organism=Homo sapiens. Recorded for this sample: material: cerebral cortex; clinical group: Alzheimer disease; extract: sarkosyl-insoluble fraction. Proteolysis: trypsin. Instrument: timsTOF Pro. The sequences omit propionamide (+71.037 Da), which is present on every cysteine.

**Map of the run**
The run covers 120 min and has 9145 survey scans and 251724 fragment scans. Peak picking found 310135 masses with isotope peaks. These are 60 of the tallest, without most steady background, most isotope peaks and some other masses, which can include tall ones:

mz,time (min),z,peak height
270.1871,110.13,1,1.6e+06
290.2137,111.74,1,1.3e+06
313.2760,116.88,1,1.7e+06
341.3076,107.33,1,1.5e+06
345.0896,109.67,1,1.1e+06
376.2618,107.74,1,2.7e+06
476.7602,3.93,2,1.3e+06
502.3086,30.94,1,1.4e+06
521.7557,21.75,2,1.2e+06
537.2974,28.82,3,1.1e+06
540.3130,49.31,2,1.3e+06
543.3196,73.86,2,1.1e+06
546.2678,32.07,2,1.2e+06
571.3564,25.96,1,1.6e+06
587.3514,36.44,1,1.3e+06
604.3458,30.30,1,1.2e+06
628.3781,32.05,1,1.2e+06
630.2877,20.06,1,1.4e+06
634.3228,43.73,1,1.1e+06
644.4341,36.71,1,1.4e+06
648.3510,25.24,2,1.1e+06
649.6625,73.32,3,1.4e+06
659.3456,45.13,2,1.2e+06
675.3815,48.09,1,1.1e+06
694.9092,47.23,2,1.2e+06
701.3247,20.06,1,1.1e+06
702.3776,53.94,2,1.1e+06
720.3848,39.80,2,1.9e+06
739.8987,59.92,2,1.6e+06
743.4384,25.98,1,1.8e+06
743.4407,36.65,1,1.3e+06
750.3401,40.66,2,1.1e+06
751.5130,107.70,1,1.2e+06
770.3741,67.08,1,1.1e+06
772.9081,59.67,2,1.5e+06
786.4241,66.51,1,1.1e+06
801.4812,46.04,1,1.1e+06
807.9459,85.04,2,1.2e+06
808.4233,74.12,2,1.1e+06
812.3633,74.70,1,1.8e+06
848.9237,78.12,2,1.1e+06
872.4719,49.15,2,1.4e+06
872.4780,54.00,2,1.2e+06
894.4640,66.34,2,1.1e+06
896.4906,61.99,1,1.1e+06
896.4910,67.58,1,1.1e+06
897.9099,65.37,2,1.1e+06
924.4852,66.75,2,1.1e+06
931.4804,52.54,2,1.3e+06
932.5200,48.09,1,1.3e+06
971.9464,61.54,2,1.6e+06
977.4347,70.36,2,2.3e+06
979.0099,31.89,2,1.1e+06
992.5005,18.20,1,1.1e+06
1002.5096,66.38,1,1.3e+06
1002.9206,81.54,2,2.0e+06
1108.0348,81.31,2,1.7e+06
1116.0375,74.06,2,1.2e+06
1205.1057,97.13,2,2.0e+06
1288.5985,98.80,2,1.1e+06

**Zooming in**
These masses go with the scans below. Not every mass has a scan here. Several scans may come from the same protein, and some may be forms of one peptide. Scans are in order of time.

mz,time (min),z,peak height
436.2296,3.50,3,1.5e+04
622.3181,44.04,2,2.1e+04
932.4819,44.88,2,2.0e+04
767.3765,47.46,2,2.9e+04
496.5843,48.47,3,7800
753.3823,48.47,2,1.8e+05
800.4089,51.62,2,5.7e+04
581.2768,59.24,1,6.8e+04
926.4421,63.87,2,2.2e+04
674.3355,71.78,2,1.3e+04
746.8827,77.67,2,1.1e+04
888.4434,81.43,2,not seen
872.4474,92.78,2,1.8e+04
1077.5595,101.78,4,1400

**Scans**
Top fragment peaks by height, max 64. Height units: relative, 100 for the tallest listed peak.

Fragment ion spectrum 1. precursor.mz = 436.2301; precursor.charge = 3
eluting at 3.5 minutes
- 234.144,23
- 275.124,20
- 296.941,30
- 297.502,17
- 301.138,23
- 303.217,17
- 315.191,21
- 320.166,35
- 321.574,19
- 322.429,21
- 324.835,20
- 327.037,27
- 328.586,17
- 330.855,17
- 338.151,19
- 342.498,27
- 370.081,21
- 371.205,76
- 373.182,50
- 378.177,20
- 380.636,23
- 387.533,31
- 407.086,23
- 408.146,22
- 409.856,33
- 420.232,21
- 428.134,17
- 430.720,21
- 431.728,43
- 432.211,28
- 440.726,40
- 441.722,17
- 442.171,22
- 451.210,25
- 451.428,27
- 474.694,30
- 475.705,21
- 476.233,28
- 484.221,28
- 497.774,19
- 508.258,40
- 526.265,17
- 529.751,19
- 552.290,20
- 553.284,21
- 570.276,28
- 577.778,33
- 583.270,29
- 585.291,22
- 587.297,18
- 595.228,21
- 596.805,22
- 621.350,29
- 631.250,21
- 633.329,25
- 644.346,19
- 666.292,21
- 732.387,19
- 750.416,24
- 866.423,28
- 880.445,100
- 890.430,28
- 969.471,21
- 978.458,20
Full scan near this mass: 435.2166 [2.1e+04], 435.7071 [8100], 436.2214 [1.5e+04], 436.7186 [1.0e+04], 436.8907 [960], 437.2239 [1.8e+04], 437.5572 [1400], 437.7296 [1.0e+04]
Peptide call: NAQIMQLHHSK (prob. 99%)
Fragment ions: 234.144 is y(2), 371.205 is y(3), 508.258 is y(4), 621.350 is y(5), 880.445 is y(7), 440.726 is y(7) 2+, 596.805 is y(10) 2+, 732.387 is y(6)-NH3, 431.728 is y(7)-H2O 2+, 432.211 is y(7)-NH3 2+, 552.290 is y(9)-H2O 2+

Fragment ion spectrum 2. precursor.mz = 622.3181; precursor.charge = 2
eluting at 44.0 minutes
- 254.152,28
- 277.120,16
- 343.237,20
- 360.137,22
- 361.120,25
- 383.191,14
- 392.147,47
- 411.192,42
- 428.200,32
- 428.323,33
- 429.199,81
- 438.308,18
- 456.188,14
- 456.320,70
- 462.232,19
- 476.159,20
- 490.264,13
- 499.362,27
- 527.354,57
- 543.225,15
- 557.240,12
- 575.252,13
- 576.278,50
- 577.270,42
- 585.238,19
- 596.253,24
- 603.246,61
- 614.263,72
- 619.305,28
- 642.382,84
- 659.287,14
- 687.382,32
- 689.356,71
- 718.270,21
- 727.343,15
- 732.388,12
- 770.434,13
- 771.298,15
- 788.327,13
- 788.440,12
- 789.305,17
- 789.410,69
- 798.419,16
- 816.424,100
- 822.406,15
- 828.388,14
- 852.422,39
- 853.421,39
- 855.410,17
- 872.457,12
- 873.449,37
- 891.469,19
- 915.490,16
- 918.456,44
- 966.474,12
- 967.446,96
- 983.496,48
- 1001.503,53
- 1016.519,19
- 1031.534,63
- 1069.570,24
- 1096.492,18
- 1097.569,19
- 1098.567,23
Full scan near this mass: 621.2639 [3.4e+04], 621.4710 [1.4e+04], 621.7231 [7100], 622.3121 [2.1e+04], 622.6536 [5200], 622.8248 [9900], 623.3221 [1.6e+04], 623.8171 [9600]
Peptide call: not identified

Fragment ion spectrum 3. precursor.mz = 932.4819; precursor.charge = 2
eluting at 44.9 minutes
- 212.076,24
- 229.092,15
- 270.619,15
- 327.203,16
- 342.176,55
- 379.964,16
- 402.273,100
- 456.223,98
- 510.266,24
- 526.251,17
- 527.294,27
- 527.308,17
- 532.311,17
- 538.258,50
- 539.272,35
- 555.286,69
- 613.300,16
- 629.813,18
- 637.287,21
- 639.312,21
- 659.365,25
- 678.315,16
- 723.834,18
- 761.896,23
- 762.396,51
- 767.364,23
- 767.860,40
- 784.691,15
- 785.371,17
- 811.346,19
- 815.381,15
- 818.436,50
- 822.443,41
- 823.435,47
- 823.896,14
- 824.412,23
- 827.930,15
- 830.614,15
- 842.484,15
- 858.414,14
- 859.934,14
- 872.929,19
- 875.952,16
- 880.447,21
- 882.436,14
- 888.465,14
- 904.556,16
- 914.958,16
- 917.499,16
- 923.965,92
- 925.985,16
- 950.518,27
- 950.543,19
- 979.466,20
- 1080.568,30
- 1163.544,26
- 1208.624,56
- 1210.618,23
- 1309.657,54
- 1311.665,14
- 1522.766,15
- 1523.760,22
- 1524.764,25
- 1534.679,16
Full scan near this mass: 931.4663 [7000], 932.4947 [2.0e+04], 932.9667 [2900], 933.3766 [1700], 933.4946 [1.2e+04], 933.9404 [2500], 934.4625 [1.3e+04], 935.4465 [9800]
Peptide call: NNLNVTEEKYQEALAK (prob. 99%)
Fragment ions: 402.273 is y(4), 659.365 is y(6), 822.443 is y(7), 950.518 is y(8), 1208.624 is y(10), 1309.657 is y(11), 1522.766 is y(13), 761.896 is y(13) 2+, 818.436 is y(14) 2+, 229.092 is b(2), 342.176 is b(3), 456.223 is b(4), 555.286 is b(5), 785.371 is b(7), 767.364 is b(13) 2+, 823.896 is b(14) 2+, 538.258 is b(5)-NH3, 639.312 is b(6)-NH3, 815.381 is b(14)-NH3 2+, 527.294 is a(5), 923.965 is p-NH3 2+, 327.203 is internal LNV, 767.860 is b(13) 2+ iso1, 1523.760 is y(13) iso1, 1524.764 is y(13) iso2

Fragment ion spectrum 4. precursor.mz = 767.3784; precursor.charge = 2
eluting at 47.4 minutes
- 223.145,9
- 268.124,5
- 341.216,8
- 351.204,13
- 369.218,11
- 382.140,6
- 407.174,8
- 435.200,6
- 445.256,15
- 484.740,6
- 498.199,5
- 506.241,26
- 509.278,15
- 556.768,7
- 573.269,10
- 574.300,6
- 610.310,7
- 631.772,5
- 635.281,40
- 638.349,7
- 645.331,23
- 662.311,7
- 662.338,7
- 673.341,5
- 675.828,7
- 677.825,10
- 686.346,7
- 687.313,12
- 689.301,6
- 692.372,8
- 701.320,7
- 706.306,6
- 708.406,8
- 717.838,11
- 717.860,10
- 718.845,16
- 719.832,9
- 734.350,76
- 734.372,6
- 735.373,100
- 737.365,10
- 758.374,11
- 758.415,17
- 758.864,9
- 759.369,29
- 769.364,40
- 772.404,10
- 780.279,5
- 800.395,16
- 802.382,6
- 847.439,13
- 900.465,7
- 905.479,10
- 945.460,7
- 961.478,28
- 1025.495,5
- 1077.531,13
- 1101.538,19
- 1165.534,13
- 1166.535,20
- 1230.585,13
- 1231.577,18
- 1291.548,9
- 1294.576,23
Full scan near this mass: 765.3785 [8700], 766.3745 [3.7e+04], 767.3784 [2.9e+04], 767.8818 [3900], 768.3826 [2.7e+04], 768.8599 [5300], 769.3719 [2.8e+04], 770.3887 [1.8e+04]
Peptide call: VK(fo)EGMNIVEAMER (prob. 30%) / (fo)-VKEGMNIVEAMER (prob. 20%) / something else (prob. 50%)
The doubt is over which residue is modified.
Fragment ions for the leading candidate: 435.200 is y(3), 506.241 is y(4), 635.281 is y(5), 734.350 is y(6), 847.439 is y(7), 961.478 is y(8), 717.838 is y(12) 2+, 573.269 is b(5), 687.313 is b(6), 800.395 is b(7), 1230.585 is b(11), 772.404 is a(7), 758.374 is p-H2O 2+, 758.864 is p-NH3 2+

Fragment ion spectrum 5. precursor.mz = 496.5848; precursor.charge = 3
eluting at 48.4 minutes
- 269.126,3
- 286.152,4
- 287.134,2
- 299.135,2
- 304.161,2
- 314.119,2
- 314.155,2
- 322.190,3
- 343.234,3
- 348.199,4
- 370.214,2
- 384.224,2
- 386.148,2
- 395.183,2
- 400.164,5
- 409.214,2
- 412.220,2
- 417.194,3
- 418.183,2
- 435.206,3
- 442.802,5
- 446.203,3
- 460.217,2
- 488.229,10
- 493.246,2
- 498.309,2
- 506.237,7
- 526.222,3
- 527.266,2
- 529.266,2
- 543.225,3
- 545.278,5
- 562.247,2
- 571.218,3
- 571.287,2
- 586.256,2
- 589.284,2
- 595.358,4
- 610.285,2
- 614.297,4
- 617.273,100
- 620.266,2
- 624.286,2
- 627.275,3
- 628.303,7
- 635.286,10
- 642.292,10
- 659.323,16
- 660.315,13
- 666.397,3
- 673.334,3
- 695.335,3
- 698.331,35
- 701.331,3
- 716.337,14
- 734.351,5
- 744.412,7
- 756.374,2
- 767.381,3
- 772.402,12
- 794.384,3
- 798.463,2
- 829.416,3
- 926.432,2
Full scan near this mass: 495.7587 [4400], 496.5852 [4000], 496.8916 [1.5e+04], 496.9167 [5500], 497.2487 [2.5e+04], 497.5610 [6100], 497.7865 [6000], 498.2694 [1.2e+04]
Peptide call: VKEGMNIVE(-h2o)AMER (prob. 55%) / VKEGMNIVEAME(-h2o)R (prob. 30%) / something else (prob. 15%)
The doubt is over which residue is modified.
Fragment ions for the leading candidate: 304.161 is y(2), 435.206 is y(3), 506.237 is y(4), 617.273 is y(5), 716.337 is y(6), 829.416 is y(7), 545.278 is b(5), 659.323 is b(6), 772.402 is b(7), 527.266 is b(10) 2+, 286.152 is y(2)-H2O, 287.134 is y(2)-NH3, 417.194 is y(3)-H2O, 418.183 is y(3)-NH3, 488.229 is y(4)-H2O, 698.331 is y(6)-H2O, 926.432 is y(8)-NH3, 642.292 is b(6)-NH3, 744.412 is a(7), 314.119 is internal E(-h2o)AM

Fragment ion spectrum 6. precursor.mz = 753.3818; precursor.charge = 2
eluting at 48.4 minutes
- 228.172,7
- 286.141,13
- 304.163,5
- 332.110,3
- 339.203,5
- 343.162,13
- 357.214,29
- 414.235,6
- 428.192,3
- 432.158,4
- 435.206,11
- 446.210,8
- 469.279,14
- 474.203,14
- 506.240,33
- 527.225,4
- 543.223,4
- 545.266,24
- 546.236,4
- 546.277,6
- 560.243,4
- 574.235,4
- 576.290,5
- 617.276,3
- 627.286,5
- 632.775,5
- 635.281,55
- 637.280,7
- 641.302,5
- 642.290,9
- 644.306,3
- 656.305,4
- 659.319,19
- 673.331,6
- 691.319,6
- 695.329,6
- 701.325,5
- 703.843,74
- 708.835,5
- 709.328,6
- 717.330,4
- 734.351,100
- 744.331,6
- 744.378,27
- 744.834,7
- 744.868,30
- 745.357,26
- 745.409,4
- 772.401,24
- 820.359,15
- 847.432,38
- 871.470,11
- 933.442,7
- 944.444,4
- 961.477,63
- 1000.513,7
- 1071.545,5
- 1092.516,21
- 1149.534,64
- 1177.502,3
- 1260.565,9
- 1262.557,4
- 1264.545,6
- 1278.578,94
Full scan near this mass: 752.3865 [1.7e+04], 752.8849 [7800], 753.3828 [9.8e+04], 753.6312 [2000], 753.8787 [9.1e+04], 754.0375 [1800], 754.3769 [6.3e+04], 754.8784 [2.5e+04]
Peptide call: VKEGMNIVEAMER (prob. 99%)
Fragment ions: 304.163 is y(2), 435.206 is y(3), 506.240 is y(4), 635.281 is y(5), 734.351 is y(6), 847.432 is y(7), 961.477 is y(8), 1092.516 is y(9), 1149.534 is y(10), 1278.578 is y(11), 703.843 is y(12) 2+, 228.172 is b(2), 357.214 is b(3), 414.235 is b(4), 659.319 is b(6), 772.401 is b(7), 871.470 is b(8), 1000.513 is b(9), 1071.545 is b(10), 617.276 is y(5)-H2O, 717.330 is y(6)-NH3, 944.444 is y(8)-NH3, 1260.565 is y(11)-H2O, 695.329 is y(12)-NH3 2+, 339.203 is b(3)-H2O, 641.302 is b(6)-H2O, 642.290 is b(6)-NH3, 744.378 is p-H2O 2+, 744.868 is p-NH3 2+, 432.158 is internal EGMN, 446.210 is internal KEGM

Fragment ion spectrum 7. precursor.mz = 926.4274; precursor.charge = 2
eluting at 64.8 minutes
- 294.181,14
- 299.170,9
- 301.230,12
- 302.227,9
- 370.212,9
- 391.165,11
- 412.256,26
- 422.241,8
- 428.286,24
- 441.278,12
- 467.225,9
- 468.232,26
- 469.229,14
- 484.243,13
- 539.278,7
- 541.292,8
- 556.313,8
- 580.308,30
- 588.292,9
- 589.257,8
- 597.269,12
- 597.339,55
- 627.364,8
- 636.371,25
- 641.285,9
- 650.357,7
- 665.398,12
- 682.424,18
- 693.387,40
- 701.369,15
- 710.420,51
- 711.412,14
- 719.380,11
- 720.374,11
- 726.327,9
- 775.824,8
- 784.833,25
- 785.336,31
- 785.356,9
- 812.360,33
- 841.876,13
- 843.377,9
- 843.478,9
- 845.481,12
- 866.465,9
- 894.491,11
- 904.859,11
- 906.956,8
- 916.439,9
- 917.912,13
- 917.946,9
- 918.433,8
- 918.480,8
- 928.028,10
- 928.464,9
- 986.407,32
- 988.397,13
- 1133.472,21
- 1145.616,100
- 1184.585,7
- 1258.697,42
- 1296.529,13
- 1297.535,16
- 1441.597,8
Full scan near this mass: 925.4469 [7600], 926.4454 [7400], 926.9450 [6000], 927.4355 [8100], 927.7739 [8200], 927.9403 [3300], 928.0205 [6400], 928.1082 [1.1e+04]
Peptide call: LGIQGSYFCSQECFK (prob. 99%)
Fragment ions: 294.181 is y(2), 468.232 is y(3), 597.269 is y(4), 812.360 is y(6), 986.407 is y(7), 1133.472 is y(8), 1296.529 is y(9), 784.833 is y(12) 2+, 412.256 is b(4), 556.313 is b(6), 719.380 is b(7), 775.824 is y(12)-H2O 2+, 539.278 is b(6)-NH3, 701.369 is b(7)-H2O, 917.912 is p-NH3 2+, 299.170 is internal GIQ, 785.336 is y(12) 2+ iso1, 1297.535 is y(9) iso1

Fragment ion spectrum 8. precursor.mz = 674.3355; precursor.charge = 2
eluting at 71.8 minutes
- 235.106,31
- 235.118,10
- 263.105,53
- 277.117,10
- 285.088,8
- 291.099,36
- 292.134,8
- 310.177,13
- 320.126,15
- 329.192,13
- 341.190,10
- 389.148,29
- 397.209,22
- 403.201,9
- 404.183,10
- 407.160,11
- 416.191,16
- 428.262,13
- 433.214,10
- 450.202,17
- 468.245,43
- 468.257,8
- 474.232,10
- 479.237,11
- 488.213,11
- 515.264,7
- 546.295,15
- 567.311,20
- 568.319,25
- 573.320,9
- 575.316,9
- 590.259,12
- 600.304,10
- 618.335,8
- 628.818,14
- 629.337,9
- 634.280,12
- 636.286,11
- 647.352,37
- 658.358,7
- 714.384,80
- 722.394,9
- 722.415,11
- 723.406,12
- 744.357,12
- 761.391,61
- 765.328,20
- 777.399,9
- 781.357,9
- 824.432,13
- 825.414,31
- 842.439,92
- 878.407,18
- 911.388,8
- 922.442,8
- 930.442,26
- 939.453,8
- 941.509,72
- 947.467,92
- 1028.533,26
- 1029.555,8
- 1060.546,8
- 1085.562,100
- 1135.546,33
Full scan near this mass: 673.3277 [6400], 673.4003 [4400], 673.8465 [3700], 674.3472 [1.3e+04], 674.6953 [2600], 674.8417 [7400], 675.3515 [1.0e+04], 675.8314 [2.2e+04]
Peptide call: unknown

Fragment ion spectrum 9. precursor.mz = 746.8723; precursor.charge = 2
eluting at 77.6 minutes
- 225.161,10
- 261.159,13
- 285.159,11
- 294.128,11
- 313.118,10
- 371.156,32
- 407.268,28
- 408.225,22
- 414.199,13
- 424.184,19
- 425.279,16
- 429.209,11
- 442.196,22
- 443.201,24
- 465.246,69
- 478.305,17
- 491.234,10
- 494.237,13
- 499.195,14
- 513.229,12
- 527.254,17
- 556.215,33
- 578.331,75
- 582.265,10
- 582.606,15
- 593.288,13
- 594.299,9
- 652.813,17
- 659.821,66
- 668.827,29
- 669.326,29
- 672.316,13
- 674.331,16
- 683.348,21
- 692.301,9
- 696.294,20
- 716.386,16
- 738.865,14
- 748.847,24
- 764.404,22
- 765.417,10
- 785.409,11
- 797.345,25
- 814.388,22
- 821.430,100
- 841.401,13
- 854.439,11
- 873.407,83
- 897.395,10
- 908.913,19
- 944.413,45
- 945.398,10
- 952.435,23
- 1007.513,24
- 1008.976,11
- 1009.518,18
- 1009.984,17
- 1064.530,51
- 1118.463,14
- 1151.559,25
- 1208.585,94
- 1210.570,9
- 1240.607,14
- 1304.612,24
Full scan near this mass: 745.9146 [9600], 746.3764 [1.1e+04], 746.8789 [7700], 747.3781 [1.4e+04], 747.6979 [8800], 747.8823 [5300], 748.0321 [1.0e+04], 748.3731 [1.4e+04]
Peptide call: GVQGSGWGWLGFNK (prob. 99%)
Fragment ions: 261.159 is y(2), 408.225 is y(3), 465.246 is y(4), 578.331 is y(5), 764.404 is y(6), 821.430 is y(7), 1007.513 is y(8), 1064.530 is y(9), 1151.559 is y(10), 1208.585 is y(11), 668.827 is y(12) 2+, 285.159 is b(3), 429.209 is b(5), 672.316 is b(7), 659.821 is y(12)-H2O 2+, 897.395 is b(9)-H2O, 669.326 is y(12) 2+ iso1

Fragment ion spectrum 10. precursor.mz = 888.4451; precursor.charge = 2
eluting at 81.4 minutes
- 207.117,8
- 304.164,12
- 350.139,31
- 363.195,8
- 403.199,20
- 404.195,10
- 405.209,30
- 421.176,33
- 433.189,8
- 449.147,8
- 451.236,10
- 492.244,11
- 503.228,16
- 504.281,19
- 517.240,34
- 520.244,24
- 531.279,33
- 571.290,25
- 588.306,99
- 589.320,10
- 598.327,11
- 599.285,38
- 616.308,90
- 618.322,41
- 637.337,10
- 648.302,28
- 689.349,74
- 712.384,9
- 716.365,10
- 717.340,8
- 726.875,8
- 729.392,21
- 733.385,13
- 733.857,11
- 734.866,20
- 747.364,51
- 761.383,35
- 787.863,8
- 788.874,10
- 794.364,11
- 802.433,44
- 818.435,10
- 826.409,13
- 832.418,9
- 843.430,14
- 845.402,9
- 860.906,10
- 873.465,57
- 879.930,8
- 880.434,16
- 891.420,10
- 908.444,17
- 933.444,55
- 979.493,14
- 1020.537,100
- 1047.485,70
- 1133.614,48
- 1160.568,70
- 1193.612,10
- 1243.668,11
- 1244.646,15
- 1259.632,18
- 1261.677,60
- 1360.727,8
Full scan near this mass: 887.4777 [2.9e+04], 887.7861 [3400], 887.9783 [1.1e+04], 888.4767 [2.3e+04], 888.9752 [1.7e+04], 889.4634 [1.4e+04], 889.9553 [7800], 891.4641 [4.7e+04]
Peptide call: AIW(diox)NVINWENVTER (prob. 85%) / something else (prob. 15%)
Fragment ions: 304.164 is y(2), 405.209 is y(3), 504.281 is y(4), 618.322 is y(5), 747.364 is y(6), 933.444 is y(7), 1047.485 is y(8), 1160.568 is y(9), 1259.632 is y(10), 403.199 is b(3), 517.240 is b(4), 616.308 is b(5), 729.392 is b(6), 843.430 is b(7), 787.863 is y(12)-NH3 2+, 599.285 is b(5)-NH3, 826.409 is b(7)-NH3, 879.930 is p-NH3 2+, 880.434 is p-NH3 2+ iso1

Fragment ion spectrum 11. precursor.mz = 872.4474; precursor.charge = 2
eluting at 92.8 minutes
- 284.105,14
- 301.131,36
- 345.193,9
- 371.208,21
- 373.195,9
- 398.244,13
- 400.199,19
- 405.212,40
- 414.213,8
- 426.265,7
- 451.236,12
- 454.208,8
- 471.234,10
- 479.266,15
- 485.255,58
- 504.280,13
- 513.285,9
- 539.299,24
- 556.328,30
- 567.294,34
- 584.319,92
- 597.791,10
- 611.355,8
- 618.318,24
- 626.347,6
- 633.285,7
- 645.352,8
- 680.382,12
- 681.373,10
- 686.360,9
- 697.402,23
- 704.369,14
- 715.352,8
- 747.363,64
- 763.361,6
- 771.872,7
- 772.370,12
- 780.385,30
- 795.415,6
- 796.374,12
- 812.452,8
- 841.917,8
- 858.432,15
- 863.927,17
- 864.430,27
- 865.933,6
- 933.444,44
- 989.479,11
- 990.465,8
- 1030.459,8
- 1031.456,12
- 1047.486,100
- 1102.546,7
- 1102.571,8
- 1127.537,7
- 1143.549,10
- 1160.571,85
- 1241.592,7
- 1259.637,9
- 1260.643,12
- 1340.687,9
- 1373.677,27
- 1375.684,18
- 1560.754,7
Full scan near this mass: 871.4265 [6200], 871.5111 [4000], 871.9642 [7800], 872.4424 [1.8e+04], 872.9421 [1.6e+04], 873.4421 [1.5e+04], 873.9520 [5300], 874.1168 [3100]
Relative to scan 10, the neutral mass is about 32.00 Da lighter. The peaks in common include that scan's y(3), y(4), y(5), y(6), y(7), y(8), y(9) and y(10). Moved by the same mass: scan 10's b(3) to 371.208, b(4) to 485.255, b(5) to 584.319, b(6) to 697.402.
Peptide call: AIWNVINWENVTER (prob. 99%)
Fragment ions: 405.212 is y(3), 504.280 is y(4), 618.318 is y(5), 747.363 is y(6), 933.444 is y(7), 1047.486 is y(8), 1160.571 is y(9), 1259.637 is y(10), 1373.677 is y(11), 780.385 is y(12) 2+, 371.208 is b(3), 485.255 is b(4), 584.319 is b(5), 697.402 is b(6), 1030.459 is y(8)-NH3, 1143.549 is y(9)-NH3, 771.872 is y(12)-NH3 2+, 567.294 is b(5)-NH3, 680.382 is b(6)-NH3, 556.328 is a(5), 863.927 is p-NH3 2+, 301.131 is internal WN, 400.199 is internal WNV, 414.213 is internal IWN, 513.285 is internal IWNV, 772.370 is y(12)-NH3 2+ iso1, 864.430 is p-NH3 2+ iso1, 1260.643 is y(10) iso1

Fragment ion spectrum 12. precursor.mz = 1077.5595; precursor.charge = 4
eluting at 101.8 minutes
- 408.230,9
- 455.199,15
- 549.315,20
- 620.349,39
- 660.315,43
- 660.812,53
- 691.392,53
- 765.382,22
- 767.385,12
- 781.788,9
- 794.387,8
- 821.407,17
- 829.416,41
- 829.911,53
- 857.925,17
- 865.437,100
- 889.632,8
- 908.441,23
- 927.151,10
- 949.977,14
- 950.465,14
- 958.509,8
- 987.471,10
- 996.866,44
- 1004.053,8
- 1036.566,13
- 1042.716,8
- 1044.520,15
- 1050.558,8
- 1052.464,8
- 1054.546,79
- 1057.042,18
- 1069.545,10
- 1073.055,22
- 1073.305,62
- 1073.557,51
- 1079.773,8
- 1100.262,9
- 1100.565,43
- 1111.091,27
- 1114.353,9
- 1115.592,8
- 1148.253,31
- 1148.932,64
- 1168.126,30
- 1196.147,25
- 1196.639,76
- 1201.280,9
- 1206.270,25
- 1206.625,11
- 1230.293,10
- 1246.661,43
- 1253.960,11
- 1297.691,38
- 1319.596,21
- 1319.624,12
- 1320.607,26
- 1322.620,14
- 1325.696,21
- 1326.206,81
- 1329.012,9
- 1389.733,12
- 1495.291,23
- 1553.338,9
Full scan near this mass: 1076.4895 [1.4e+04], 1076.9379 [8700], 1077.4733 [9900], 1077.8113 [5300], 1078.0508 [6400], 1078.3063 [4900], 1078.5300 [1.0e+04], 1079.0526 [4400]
Peptide call: GHLQIAACPNQDPLQGTTGLIPLLGIDVWEHAYYLQYK (prob. 90%)
Fragment ions: 1054.546 is y(17) 2+, 1111.091 is y(18) 2+, 1196.147 is y(20) 2+, 1246.661 is y(21) 2+, 1325.696 is y(23) 2+, 1389.733 is y(24) 2+, 996.866 is y(26) 3+, 1148.253 is y(30) 3+, 1206.270 is y(31) 3+, 549.315 is b(5), 620.349 is b(6), 691.392 is b(7), 865.437 is b(8), 1319.624 is b(12), 660.315 is b(12) 2+, 765.382 is b(14) 2+, 829.416 is b(15) 2+, 857.925 is b(16) 2+, 908.441 is b(17) 2+, 987.471 is b(19) 2+, 1100.565 is b(21) 2+, 949.977 is b(18)-H2O 2+, 950.465 is b(18)-NH3 2+, 1196.639 is b(23)-H2O 2+, 1073.055 is p-H2O 4+, 1073.305 is p-NH3 4+, 660.812 is b(12) 2+ iso1, 829.911 is b(15) 2+ iso1, 1073.557 is p-NH3 4+ iso1

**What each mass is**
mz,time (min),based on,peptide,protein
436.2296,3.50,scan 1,NAQIMQLHHSK,SOD2
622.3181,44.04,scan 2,unknown,-
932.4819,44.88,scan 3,NNLNVTEEKYQEALAK,SOD2
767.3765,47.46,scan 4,VK(fo)EGMNIVEAMER (only a guess),"PPIA, if the peptide is right"
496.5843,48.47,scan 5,VKEGMNIVE(-h2o)AMER (site uncertain),PPIA
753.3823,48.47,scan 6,VKEGMNIVEAMER,PPIA
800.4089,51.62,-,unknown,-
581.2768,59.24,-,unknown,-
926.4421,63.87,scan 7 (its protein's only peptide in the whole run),LGIQGSYFCSQECFK,METAP1 (rests on one peptide)
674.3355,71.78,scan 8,unknown,-
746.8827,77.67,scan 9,GVQGSGWGWLGFNK,SOD2
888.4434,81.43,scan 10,AIW(diox)NVINWENVTER,SOD2
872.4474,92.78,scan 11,AIWNVINWENVTER,SOD2
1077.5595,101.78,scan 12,GHLQIAACPNQDPLQGTTGLIPLLGIDVWEHAYYLQYK,SOD2

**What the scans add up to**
- Scans 1, 3, 9, 10, 11 and 12: 5 peptides of Superoxide dismutase [Mn], mitochondrial (SOD2, P04179). These scans cover residues 43-53, 60-75, 141-154, 157-194 and 203-216 of its 222 residues.